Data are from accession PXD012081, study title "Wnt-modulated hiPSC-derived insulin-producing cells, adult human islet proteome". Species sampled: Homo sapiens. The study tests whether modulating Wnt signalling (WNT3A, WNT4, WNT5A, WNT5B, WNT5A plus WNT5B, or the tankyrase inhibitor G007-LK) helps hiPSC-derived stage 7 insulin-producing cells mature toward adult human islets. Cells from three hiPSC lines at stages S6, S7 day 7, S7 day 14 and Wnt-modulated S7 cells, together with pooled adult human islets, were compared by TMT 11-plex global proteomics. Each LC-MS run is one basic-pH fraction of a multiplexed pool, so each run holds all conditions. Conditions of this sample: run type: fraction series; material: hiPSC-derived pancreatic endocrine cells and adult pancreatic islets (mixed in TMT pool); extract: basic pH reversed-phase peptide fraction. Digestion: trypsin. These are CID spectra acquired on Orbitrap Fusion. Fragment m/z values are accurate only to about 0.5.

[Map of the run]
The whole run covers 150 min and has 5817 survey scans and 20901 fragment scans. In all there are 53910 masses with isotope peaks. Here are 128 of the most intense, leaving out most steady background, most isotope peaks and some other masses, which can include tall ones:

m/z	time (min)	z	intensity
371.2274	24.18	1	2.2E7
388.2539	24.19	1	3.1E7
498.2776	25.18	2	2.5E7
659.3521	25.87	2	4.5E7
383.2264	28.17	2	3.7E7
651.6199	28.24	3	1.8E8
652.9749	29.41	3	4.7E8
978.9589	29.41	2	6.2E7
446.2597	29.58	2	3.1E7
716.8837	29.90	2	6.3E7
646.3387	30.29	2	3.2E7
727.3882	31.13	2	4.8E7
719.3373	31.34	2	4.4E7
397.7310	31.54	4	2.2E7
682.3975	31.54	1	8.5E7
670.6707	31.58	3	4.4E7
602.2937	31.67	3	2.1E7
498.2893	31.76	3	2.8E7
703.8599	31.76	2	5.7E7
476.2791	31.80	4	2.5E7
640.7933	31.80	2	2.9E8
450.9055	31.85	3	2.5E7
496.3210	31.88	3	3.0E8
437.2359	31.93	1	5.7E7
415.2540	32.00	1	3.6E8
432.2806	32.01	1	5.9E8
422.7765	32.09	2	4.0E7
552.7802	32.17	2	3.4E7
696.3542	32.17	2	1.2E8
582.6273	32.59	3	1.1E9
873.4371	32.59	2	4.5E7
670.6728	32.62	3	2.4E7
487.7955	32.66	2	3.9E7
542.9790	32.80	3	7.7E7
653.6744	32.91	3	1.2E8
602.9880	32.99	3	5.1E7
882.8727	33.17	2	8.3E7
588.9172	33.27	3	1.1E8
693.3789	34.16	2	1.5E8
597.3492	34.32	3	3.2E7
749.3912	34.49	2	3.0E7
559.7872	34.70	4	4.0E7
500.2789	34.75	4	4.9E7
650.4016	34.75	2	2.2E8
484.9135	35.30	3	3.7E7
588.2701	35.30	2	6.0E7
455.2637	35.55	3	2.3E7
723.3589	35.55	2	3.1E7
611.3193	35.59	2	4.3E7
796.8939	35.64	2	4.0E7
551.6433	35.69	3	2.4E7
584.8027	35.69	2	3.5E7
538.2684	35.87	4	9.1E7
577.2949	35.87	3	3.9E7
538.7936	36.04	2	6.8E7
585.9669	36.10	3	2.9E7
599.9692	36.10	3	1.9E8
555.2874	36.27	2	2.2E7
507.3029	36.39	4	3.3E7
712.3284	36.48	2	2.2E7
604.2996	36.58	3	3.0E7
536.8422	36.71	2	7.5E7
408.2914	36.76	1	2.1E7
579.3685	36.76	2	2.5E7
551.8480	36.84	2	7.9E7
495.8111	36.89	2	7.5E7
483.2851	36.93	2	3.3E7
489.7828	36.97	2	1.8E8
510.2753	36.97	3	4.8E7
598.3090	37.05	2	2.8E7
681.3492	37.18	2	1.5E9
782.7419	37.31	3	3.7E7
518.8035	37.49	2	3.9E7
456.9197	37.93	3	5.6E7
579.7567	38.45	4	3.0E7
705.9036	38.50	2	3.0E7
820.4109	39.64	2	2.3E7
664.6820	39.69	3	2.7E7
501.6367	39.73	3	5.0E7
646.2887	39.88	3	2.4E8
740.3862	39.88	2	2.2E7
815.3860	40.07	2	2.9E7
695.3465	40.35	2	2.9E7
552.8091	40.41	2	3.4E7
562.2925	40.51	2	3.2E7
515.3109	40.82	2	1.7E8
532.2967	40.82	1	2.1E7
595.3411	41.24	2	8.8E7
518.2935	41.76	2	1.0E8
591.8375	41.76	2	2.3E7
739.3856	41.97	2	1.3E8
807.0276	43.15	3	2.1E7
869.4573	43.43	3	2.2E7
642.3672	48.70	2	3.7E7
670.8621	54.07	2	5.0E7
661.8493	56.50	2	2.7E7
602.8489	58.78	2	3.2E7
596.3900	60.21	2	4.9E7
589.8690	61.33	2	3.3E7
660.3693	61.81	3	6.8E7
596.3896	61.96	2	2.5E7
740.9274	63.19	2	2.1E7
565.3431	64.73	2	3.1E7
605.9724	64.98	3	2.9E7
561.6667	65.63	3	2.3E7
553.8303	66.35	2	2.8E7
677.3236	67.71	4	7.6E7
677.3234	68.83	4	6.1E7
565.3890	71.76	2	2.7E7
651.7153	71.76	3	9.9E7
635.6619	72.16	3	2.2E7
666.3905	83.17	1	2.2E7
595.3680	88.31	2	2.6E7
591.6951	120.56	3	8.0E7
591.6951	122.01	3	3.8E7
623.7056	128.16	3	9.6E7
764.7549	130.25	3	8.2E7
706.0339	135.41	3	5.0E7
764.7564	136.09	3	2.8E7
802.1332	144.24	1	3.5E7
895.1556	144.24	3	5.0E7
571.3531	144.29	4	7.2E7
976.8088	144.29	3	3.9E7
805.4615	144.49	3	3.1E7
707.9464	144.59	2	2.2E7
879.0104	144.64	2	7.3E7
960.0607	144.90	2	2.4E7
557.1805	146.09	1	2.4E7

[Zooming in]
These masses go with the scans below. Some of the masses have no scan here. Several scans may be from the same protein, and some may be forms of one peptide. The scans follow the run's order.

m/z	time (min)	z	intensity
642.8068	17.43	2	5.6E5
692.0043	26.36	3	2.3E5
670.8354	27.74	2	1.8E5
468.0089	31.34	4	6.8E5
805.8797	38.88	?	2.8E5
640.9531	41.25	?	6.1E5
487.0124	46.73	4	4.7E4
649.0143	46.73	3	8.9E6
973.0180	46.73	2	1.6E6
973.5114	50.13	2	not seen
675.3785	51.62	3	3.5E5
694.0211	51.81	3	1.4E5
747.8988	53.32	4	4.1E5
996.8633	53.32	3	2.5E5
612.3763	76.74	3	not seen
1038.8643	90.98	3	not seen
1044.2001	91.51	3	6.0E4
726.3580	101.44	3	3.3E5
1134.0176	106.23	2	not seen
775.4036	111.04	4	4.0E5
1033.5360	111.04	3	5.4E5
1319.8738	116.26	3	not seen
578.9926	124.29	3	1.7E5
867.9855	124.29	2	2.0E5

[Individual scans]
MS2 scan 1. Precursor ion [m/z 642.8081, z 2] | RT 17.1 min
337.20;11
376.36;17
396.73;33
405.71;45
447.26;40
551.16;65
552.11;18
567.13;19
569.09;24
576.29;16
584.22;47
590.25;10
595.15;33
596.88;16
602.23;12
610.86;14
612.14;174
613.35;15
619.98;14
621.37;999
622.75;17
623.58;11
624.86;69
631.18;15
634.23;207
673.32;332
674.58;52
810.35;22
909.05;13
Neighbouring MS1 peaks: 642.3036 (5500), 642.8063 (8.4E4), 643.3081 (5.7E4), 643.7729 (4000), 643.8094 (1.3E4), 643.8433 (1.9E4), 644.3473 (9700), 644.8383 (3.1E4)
Annotation: -
Suggested sequence: unidentified

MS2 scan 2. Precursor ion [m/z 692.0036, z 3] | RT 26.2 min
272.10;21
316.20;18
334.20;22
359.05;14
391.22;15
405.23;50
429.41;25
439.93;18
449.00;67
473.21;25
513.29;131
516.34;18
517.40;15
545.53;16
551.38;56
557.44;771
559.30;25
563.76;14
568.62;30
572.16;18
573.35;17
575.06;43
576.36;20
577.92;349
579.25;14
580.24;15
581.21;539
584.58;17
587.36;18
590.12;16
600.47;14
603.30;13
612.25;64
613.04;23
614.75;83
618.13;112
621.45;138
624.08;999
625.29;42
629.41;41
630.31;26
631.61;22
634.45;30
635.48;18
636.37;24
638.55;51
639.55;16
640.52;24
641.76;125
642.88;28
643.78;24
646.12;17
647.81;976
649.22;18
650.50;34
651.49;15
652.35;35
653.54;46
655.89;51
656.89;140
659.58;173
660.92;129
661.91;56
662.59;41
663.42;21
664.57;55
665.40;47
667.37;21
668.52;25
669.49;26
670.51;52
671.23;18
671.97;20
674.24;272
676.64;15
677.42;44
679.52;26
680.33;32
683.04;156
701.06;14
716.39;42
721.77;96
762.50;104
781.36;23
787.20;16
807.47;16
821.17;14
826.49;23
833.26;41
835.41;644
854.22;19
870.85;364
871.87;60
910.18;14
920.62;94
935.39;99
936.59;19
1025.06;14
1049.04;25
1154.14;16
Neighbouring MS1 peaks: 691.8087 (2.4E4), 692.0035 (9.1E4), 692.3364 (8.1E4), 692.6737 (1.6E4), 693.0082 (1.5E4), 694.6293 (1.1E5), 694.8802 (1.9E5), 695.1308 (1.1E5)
Annotation:
334.20	y3
405.23	y4
513.29	b7 2+
551.38	b3
557.44	b11 3+
577.92	b8 2+
581.21	b12 3+
621.45	b9 2+
624.08	b13 3+
634.45	b4-H2O
652.35	b4
656.89	b10 2+
762.50	y5
781.36	b5
835.41	b11 2+
870.85	b12 2+
920.62	y7
935.39	b13 2+
Suggested sequence: [TMT6plex]-HSPTEDEESAK[TMT6plex]AEAD (99%)

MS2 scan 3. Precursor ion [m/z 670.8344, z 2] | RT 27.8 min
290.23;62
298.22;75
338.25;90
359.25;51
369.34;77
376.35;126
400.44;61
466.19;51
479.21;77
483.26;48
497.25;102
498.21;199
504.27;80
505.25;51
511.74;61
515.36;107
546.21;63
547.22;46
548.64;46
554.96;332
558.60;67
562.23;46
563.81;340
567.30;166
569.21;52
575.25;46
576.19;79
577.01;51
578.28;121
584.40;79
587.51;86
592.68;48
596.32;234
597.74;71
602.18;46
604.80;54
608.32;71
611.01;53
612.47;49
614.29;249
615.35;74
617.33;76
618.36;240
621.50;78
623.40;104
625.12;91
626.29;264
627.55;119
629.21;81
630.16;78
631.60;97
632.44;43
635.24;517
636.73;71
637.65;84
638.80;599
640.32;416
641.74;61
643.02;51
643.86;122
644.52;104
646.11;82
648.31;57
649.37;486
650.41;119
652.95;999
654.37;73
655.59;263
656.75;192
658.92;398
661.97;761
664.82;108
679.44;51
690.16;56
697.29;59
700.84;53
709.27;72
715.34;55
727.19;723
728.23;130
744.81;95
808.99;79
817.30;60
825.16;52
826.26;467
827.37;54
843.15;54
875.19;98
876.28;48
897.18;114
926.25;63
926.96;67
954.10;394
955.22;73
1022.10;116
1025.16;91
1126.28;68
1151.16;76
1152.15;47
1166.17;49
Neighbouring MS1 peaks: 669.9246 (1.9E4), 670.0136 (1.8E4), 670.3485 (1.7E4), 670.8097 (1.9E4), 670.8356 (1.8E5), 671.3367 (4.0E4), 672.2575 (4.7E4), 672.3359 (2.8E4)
Annotation: -
Suggested sequence: unknown

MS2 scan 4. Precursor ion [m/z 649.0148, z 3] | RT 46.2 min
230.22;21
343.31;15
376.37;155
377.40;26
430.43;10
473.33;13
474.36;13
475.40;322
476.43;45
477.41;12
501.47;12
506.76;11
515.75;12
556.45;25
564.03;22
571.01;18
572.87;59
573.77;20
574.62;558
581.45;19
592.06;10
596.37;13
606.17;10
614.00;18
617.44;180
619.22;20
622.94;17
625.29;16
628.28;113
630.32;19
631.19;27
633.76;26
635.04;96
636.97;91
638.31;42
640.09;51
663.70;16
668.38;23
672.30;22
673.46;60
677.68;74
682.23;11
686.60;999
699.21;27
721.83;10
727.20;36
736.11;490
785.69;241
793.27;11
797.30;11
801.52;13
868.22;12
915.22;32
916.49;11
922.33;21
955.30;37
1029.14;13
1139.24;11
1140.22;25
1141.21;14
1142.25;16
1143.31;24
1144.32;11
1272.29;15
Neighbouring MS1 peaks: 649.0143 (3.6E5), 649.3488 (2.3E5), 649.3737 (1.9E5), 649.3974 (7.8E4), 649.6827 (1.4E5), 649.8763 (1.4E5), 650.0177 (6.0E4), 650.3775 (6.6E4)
Annotation:
376.37	y1
377.40	y1 iso1
475.40	y2
476.43	y2 iso1
564.03	b8-H2O 2+
572.87	b8 2+
574.62	y3
636.97	b9 2+
638.31	y9 2+
673.46	y4
686.60	y10 2+ or b10 2+
736.11	b11 2+
785.69	b12 2+
Suggested sequence: [TMT6plex]-DQTPDENDQVVVK[TMT6plex] (99%)

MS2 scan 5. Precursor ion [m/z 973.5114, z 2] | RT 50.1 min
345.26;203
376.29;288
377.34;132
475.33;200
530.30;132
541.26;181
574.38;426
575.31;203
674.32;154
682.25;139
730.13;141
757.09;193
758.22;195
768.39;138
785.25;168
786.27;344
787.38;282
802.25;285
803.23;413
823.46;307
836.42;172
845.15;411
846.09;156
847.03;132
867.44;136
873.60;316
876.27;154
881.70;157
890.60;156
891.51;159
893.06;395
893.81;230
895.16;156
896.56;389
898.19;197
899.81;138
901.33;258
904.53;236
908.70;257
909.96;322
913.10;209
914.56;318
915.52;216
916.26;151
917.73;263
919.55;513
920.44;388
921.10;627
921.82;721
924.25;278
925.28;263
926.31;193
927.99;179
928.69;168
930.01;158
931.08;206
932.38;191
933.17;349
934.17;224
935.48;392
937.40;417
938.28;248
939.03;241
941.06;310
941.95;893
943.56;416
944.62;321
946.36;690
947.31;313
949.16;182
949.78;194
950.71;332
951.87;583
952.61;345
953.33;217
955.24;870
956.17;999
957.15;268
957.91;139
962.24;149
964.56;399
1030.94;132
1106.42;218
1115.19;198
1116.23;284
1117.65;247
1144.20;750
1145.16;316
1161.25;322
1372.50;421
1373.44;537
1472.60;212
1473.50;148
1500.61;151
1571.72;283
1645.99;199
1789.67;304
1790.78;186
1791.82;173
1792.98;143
Annotation:
345.26	b1
376.29	y1
475.33	y2
574.38	y3
964.56	precursor-H2O 2+
1372.50	b10
1472.60	y11
1473.50	y11 iso1
Suggested sequence: [TMT6plex]-DQ[Deamidated]TPDENDQVVVK[TMT6plex] (20%); or [TMT6plex]-DQTPDENDQ[Deamidated]VVVK[TMT6plex] (5%)
These differ only in where the modification sits.

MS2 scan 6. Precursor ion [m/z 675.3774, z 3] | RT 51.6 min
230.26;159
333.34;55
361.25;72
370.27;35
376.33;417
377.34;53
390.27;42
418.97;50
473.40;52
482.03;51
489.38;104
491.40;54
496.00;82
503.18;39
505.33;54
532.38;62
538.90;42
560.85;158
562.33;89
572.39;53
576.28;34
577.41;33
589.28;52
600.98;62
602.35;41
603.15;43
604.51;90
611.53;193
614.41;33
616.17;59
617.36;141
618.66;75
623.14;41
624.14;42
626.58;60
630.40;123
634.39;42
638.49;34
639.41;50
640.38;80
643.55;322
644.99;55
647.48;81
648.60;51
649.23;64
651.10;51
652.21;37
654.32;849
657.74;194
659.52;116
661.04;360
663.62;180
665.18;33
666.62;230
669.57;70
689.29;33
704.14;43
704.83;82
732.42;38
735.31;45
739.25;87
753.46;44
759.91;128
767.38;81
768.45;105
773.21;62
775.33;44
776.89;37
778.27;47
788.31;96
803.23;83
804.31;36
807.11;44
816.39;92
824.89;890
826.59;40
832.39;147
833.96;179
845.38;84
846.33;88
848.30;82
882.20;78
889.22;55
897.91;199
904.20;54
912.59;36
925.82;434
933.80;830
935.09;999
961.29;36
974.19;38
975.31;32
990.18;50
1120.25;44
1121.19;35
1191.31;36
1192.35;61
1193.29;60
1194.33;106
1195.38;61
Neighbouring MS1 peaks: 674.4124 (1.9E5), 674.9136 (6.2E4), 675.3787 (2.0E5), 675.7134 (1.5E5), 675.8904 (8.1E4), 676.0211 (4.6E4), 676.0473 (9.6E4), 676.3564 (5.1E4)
Annotation:
333.34	a1
361.25	b1
376.33	y1
377.34	y1 iso1
489.38	b2
491.40	y2
560.85	y6 2+
611.53	y7 2+
617.36	b3
704.83	y8 2+
767.38	b9 2+
768.45	y9 2+
803.23	b4
804.31	b4 iso1
824.89	b10 2+
832.39	y10 2+
Suggested sequence: [TMT6plex]-MQQWTGTNK[TMT6plex]DK[TMT6plex] (99%)

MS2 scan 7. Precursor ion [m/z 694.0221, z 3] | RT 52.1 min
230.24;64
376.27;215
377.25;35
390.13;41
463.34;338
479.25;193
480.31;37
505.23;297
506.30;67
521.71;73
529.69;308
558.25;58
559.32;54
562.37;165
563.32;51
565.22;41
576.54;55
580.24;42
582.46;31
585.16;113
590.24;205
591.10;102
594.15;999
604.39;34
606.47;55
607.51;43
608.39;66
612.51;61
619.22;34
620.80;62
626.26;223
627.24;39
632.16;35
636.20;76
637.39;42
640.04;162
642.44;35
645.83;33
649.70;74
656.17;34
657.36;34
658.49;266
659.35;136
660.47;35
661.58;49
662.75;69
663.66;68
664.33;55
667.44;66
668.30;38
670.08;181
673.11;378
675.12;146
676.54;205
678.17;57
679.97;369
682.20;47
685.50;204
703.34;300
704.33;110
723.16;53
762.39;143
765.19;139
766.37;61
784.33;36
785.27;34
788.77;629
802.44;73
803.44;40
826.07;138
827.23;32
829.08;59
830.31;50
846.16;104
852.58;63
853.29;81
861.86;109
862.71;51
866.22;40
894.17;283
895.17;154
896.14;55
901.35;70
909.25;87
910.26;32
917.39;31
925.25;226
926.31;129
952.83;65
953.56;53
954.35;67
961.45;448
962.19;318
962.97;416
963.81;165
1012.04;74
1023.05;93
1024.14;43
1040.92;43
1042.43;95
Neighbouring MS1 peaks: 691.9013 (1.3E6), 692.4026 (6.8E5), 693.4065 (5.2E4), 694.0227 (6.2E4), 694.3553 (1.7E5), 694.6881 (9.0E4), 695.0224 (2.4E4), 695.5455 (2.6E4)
Annotation:
376.27	y1
377.25	y1 iso1
390.13	b1
505.23	y2 or b2
529.69	y7 2+
590.24	b7 2+
594.15	y8 2+
636.20	b3
637.39	b3 iso1
640.04	b8 2+
658.49	y9 2+
703.34	y4
704.33	y4 iso1
765.19	b4
766.37	b4 iso1
788.77	y11 2+ or b11 2+
802.44	y5
803.44	y5 iso1
846.16	y12 2+
853.29	b12 2+
894.17	b5
895.17	b5 iso1
901.35	y6
Suggested sequence: [TMT6plex]-C[Carbamidomethyl]DMEEERVVPTEK[TMT6plex] (99%)

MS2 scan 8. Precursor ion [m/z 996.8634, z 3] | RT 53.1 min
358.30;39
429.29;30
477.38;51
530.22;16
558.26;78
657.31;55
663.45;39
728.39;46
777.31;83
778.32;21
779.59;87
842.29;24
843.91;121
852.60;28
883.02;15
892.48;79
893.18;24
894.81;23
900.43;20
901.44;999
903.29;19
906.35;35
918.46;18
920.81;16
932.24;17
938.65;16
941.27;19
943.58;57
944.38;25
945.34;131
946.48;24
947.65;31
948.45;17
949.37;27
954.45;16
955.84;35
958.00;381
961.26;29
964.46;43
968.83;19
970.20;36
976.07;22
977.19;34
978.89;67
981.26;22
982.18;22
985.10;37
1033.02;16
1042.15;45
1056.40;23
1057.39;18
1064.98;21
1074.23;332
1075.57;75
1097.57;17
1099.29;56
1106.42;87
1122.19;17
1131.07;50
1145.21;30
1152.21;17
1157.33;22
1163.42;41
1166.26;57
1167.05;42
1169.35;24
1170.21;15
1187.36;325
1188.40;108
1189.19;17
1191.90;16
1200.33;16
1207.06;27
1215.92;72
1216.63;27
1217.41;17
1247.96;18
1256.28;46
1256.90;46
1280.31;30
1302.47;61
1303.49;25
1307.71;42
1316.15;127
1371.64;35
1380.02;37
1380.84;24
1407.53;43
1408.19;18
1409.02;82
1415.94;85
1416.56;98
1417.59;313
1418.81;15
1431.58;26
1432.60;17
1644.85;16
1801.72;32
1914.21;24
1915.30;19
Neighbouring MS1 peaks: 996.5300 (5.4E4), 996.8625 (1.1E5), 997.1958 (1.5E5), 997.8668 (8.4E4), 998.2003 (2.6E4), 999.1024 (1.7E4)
Annotation:
558.26	b3
657.31	b4
728.39	b5
777.31	y5
778.32	y5 iso1
779.59	b10 2+
842.29	b6
843.91	b11 2+
894.81	y12 2+
901.44	b12 2+
906.35	y6
945.34	y13 2+
958.00	b13 2+
970.20	b7
977.19	y7
1042.15	b15 2+
1056.40	y8-H2O
1057.39	y8-H2O iso1
1074.23	y8 or y15 2+
1099.29	b8
1106.42	b16 2+
1131.07	y16 2+
1163.42	b17 2+
1187.36	y9
1188.40	y9 iso1
1215.92	y18 2+
1302.47	y10
1303.49	y10 iso1
1316.15	y20 2+
1431.58	y11
1432.60	y11 iso1
1801.72	b12
Suggested sequence: [TMT6plex]-QAEVANQETK[TMT6plex]EDLPAENGETK[TMT6plex] (99%)

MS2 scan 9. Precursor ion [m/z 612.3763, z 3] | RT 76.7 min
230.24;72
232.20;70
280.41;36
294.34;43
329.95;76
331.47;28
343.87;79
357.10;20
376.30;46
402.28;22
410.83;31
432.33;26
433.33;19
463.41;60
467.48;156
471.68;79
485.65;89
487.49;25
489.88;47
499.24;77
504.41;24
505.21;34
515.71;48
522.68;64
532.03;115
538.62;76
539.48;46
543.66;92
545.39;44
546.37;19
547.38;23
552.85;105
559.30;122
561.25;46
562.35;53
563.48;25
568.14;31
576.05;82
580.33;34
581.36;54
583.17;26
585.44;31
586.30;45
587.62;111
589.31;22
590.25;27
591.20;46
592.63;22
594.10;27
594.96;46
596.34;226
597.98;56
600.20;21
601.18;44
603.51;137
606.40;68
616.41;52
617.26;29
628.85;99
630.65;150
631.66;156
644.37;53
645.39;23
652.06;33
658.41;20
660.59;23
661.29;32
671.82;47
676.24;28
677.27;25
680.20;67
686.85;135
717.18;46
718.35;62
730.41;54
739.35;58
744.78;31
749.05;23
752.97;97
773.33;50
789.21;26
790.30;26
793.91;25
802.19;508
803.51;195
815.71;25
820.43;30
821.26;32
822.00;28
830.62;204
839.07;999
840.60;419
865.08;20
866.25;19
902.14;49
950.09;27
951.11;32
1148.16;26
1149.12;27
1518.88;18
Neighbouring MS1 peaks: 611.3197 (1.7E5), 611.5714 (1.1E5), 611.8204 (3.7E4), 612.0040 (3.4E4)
Annotation:
376.30	y1
402.28	b2
463.41	y2
467.48	y4 2+
532.03	y5 2+
587.62	y6-H2O 2+
596.34	y6 2+
644.37	b4
645.39	b4 iso1
686.85	b8 2+
730.41	b9 2+
752.97	y9 2+
773.33	b5
803.51	y3-NH3
820.43	y3
Suggested sequence: [TMT6plex]-TALEEEIK[TMT6plex]SK[TMT6plex] (99%)

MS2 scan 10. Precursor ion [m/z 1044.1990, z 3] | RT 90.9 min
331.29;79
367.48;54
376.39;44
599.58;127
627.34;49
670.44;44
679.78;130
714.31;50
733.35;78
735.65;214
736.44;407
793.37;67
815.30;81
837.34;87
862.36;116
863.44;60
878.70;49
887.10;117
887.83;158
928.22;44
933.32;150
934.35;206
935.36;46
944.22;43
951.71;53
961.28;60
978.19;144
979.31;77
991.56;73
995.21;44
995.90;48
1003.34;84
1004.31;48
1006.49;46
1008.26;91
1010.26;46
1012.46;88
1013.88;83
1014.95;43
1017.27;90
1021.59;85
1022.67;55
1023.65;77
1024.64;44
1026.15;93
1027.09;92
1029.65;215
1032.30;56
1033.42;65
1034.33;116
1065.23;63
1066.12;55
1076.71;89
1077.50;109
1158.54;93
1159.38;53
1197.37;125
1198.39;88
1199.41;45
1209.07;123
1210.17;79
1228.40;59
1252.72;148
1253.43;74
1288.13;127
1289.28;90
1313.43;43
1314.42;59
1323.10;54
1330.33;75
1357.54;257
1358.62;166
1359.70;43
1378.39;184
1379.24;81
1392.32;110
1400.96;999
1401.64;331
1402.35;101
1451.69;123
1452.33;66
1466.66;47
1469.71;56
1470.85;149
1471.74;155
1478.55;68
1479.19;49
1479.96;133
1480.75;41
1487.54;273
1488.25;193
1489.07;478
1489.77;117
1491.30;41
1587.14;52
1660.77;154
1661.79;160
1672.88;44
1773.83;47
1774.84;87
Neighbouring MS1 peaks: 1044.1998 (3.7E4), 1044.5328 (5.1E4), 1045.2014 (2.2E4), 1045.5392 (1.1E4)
Annotation:
627.34	b4
679.78	b10 2+ or y7 2+
714.31	b5
733.35	y2
735.65	y8 2+
793.37	y9 2+
815.30	b6
837.34	y10 2+
862.36	y3
863.44	y3 iso1
887.10	b14 2+ or y11 2+
933.32	y4
951.71	y12 2+
961.28	b7-NH3
978.19	b7
979.31	b7 iso1
1033.42	y13 2+
1034.33	y5
1065.23	b8
1077.50	y14 2+
1158.54	y15 2+
1197.37	y6
1198.39	y6 iso1
1209.07	y16 2+
1228.40	b9
1252.72	y17 2+
1288.13	y18 2+
1357.54	y7 or b10
1378.39	b20 2+
1400.96	y20 2+
1470.85	y8
1471.74	y8 iso1
1672.88	y10
Suggested sequence: [TMT6plex]-TPQASTYSYETSDLC[Carbamidomethyl]YTAEK[TMT6plex]K[TMT6plex] (99%)

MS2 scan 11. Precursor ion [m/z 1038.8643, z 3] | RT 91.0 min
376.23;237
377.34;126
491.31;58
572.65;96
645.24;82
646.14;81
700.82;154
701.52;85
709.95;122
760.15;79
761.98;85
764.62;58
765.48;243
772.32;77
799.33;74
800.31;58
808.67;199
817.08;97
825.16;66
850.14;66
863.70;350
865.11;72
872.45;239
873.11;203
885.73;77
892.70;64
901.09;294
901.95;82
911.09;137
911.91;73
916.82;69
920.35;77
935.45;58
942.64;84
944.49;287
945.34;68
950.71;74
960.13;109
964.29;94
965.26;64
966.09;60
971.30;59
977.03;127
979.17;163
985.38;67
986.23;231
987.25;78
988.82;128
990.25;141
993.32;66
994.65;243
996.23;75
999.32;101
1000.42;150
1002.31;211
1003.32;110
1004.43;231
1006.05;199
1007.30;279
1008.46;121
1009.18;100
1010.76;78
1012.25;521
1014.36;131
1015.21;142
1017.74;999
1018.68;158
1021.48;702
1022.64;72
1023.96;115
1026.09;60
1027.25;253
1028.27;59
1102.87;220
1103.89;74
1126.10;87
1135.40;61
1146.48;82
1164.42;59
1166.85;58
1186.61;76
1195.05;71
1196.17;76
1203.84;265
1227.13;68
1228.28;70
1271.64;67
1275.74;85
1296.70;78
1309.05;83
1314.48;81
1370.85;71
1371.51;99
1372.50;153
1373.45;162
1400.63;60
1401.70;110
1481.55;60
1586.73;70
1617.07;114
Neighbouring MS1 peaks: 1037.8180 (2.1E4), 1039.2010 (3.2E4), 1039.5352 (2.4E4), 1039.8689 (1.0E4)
Annotation:
700.82	b2
808.67	b10 2+
863.70	b11-H2O 2+
901.09	b12 2+ or b4
986.23	b14-H2O 2+
1102.87	b16 2+
1146.48	b17 2+
1203.84	b18 2+
Suggested sequence: [TMT6plex]-K[TMT6plex]IAELEEEQSQGSTTNSDWM[Oxidation]K[TMT6plex] (98%)

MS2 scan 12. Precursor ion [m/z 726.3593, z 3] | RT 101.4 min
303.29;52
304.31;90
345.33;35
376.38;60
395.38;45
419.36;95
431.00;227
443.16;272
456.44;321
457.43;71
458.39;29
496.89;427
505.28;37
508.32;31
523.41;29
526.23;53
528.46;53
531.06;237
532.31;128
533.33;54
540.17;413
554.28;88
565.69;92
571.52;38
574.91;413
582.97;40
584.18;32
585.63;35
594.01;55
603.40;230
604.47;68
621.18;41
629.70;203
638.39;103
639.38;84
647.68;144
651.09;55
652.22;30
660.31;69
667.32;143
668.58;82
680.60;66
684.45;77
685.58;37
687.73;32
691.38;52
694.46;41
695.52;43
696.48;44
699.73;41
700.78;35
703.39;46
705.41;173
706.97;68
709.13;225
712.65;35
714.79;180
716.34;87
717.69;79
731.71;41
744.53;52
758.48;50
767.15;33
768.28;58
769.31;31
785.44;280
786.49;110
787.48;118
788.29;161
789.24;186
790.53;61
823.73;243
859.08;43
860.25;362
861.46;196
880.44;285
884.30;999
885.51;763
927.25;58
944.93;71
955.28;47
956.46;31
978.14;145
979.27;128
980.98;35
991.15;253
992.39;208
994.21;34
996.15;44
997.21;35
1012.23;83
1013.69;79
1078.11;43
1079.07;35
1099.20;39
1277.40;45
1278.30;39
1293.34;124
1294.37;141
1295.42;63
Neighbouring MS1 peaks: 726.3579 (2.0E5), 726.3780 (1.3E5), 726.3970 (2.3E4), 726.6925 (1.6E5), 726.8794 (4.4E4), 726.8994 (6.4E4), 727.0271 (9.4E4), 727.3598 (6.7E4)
Annotation:
638.39	b10-H2O 2+
647.68	b10 2+
660.31	b4
716.34	y6
788.29	b13 2+
789.24	b5
823.73	b14 2+
860.25	b6
884.30	y8
1293.34	b10
Suggested sequence: [TMT6plex]-TDDVEAMSSQPALALDER (99%)

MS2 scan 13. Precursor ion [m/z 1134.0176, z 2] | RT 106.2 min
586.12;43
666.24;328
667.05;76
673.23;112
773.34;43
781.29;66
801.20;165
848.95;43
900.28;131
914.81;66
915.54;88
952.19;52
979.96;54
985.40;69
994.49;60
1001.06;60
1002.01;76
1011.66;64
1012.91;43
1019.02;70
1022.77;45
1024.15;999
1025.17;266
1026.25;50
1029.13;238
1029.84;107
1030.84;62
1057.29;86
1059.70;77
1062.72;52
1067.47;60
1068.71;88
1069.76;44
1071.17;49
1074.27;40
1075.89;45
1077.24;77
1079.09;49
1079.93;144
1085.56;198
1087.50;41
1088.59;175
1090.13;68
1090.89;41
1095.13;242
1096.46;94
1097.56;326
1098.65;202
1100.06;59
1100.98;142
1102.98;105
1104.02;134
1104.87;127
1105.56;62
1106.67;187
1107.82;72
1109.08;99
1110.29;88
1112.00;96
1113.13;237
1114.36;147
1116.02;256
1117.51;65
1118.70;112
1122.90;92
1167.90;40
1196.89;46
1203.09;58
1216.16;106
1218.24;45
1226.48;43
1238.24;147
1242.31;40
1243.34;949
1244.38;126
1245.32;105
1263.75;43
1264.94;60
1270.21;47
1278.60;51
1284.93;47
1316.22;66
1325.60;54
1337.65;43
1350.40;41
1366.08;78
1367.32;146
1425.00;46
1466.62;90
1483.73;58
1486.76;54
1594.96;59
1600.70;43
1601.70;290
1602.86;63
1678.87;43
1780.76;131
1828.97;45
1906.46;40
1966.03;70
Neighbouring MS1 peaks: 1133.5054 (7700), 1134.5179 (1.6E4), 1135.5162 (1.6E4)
Annotation:
666.24	y5
667.05	y5 iso1
673.23	b5
773.34	a6
781.29	y6
801.20	b6
900.28	b7
1024.15	y8
1025.17	y8 iso1
1029.13	b8
1226.48	b10-NH3
1238.24	y10
1243.34	b10
1244.38	b10 iso1
1350.40	y11-NH3
1367.32	y11
1466.62	y12
1601.70	b13
1602.86	b13 iso1
1780.76	y15
Suggested sequence: [TMT6plex]-AGEGEQVEVDGWDC[Carbamidomethyl]SFPR (90%)

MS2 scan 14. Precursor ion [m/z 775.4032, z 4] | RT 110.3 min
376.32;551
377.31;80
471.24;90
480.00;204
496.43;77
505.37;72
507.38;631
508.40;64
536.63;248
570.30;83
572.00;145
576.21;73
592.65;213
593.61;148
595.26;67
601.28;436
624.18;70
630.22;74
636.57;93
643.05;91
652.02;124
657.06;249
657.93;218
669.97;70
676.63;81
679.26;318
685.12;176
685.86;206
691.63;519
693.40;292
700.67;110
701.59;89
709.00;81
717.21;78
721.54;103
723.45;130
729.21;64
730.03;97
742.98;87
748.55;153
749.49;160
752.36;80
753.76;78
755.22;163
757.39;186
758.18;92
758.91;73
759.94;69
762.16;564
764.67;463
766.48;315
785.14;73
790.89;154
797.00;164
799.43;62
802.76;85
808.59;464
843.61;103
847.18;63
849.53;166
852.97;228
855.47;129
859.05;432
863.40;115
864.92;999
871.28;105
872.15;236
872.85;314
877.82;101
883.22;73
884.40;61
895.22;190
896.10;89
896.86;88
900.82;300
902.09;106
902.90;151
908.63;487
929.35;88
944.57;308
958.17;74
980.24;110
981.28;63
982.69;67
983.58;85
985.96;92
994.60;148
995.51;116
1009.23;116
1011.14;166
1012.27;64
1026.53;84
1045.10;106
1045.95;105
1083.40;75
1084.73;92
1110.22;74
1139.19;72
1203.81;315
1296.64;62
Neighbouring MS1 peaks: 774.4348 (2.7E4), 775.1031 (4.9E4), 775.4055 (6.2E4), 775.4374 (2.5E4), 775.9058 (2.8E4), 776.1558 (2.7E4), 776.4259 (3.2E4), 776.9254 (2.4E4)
Annotation:
376.32	y1
377.31	y1 iso1
505.37	y6 2+
507.38	y2
508.40	y2 iso1
572.00	b6 2+
636.57	b7 2+
693.40	y3
808.59	b10 2+ or y4
872.85	b11 2+
900.82	b12 2+ or b4
944.57	b13 2+
1203.81	b18 2+
1296.64	b19 2+
Suggested sequence: [TMT6plex]-K[TMT6plex]IAELEEEQSQGSTTNSDWMK[TMT6plex] (99%)

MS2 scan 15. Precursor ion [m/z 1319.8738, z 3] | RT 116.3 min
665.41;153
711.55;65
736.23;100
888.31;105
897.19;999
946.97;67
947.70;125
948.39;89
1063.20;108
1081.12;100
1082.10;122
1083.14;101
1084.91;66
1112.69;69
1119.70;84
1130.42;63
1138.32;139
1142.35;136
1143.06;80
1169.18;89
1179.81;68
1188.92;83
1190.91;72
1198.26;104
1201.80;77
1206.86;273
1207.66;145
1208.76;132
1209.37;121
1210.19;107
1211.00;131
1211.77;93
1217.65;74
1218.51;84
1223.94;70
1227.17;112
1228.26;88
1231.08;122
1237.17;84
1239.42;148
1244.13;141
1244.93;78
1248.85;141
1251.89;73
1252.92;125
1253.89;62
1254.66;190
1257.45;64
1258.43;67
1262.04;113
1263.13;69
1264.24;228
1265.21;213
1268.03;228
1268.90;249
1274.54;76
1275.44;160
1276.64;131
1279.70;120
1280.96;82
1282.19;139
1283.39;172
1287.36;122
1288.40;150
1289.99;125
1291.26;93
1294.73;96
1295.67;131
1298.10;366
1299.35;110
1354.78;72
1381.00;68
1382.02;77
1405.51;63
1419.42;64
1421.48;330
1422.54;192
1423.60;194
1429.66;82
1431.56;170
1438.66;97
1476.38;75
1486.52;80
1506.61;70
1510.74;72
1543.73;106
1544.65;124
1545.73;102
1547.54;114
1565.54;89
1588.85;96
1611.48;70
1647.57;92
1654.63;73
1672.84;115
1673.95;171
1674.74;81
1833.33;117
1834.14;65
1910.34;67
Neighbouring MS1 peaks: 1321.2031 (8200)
Annotation:
665.41	y3
736.23	y4
897.19	y14 2+
947.70	y15 2+
1138.32	y8
1142.35	y18 2+
1206.86	y19 2+
1209.37	y9
1210.19	y9 iso1
1268.03	b19 2+
1283.39	b9
1421.48	y11
1422.54	y11 iso1
1510.74	b24 2+
1543.73	b11
1544.65	b11 iso1
Suggested sequence: [TMT6plex]-C[Carbamidomethyl]SNGC[Carbamidomethyl]C[Carbamidomethyl]IDSFLEC[Carbamidomethyl]DDTPNC[Carbamidomethyl]PDASDEAAC[Carbamidomethyl]EK[TMT6plex] with an M+2 precursor (85%)

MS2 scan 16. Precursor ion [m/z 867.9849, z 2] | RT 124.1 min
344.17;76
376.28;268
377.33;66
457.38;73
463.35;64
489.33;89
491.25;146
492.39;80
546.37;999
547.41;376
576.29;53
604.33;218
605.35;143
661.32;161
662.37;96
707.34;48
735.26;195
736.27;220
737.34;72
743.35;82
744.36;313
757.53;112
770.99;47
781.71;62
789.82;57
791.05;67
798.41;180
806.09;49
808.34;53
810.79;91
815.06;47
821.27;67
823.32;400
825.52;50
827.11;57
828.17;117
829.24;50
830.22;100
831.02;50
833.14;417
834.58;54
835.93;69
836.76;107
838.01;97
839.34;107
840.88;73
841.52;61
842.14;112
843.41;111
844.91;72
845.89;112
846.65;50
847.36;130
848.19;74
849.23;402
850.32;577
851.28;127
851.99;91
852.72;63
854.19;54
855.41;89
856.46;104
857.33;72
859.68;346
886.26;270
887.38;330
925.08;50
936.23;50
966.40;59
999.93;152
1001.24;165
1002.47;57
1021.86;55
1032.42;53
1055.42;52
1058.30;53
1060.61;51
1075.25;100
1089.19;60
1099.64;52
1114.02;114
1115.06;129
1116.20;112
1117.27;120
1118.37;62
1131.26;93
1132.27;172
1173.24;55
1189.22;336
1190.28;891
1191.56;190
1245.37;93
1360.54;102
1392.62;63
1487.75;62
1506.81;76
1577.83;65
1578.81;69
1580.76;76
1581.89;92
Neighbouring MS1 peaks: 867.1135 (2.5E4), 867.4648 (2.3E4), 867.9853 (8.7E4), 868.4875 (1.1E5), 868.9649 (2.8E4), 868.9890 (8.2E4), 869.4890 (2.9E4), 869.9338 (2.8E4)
Annotation:
344.17	b1
376.28	y1
377.33	y1 iso1
463.35	a2
489.33	y2
491.25	b2
546.37	y3
547.41	y3 iso1
576.29	a3
604.33	b3
661.32	y4
707.34	a4
735.26	b4
849.23	b5
886.26	y6
1189.22	b8
Suggested sequence: [TMT6plex]-NFLMNPQN[Deamidated]GLK[TMT6plex] (98%)

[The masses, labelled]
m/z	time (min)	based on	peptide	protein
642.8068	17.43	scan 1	unlabelled	-
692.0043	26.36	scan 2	[TMT6plex]-HSPTEDEESAK[TMT6plex]AEAD	MAP1B
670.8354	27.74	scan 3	unlabelled	-
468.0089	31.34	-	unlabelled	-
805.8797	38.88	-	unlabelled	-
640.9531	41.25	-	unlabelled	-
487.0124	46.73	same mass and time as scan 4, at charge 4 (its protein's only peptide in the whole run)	[TMT6plex]-DQTPDENDQVVVK[TMT6plex]	IGF2BP3 (rests on one peptide)
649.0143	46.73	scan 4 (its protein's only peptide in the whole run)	[TMT6plex]-DQTPDENDQVVVK[TMT6plex]	IGF2BP3 (rests on one peptide)
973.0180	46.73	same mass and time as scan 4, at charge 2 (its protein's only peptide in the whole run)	[TMT6plex]-DQTPDENDQVVVK[TMT6plex]	IGF2BP3 (rests on one peptide)
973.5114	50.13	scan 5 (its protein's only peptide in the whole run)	[TMT6plex]-DQ[Deamidated]TPDENDQVVVK[TMT6plex] (only a guess)	IGF2BP3, if the peptide is right (rests on one peptide)
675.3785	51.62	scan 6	[TMT6plex]-MQQWTGTNK[TMT6plex]DK[TMT6plex]	MAP1B
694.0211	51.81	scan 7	[TMT6plex]-C[Carbamidomethyl]DMEEERVVPTEK[TMT6plex]	RAB3B
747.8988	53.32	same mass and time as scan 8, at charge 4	[TMT6plex]-QAEVANQETK[TMT6plex]EDLPAENGETK[TMT6plex]	HMGN1
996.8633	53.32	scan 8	[TMT6plex]-QAEVANQETK[TMT6plex]EDLPAENGETK[TMT6plex]	HMGN1
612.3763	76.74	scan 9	[TMT6plex]-TALEEEIK[TMT6plex]SK[TMT6plex]	IQGAP2
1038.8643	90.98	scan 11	[TMT6plex]-K[TMT6plex]IAELEEEQSQGSTTNSDWM[Oxidation]K[TMT6plex]	MAP1B
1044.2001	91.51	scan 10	[TMT6plex]-TPQASTYSYETSDLC[Carbamidomethyl]YTAEK[TMT6plex]K[TMT6plex]	MAP1B
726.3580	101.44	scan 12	[TMT6plex]-TDDVEAMSSQPALALDER	MAP1B
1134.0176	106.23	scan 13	[TMT6plex]-AGEGEQVEVDGWDC[Carbamidomethyl]SFPR	TUT1
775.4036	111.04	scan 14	[TMT6plex]-K[TMT6plex]IAELEEEQSQGSTTNSDWMK[TMT6plex]	MAP1B
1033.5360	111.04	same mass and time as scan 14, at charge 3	[TMT6plex]-K[TMT6plex]IAELEEEQSQGSTTNSDWMK[TMT6plex]	MAP1B
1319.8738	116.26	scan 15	[TMT6plex]-C[Carbamidomethyl]SNGC[Carbamidomethyl]C[Carbamidomethyl]IDSFLEC[Carbamidomethyl]DDTPNC[Carbamidomethyl]PDASDEAAC[Carbamidomethyl]EK[TMT6plex] with an M+2 precursor	SPINT1
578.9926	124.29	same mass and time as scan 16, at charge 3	[TMT6plex]-NFLMNPQN[Deamidated]GLK[TMT6plex]	UBLCP1
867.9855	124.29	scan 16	[TMT6plex]-NFLMNPQN[Deamidated]GLK[TMT6plex]	UBLCP1

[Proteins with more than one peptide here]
- Scans 2, 6, 10, 11, 12 and 14: 5 peptides of Microtubule-associated protein 1B (MAP1B, P46821). These scans cover residues 327-347, 438-448, 969-983, 1478-1495 and 2051-2071 of its 2468 residues.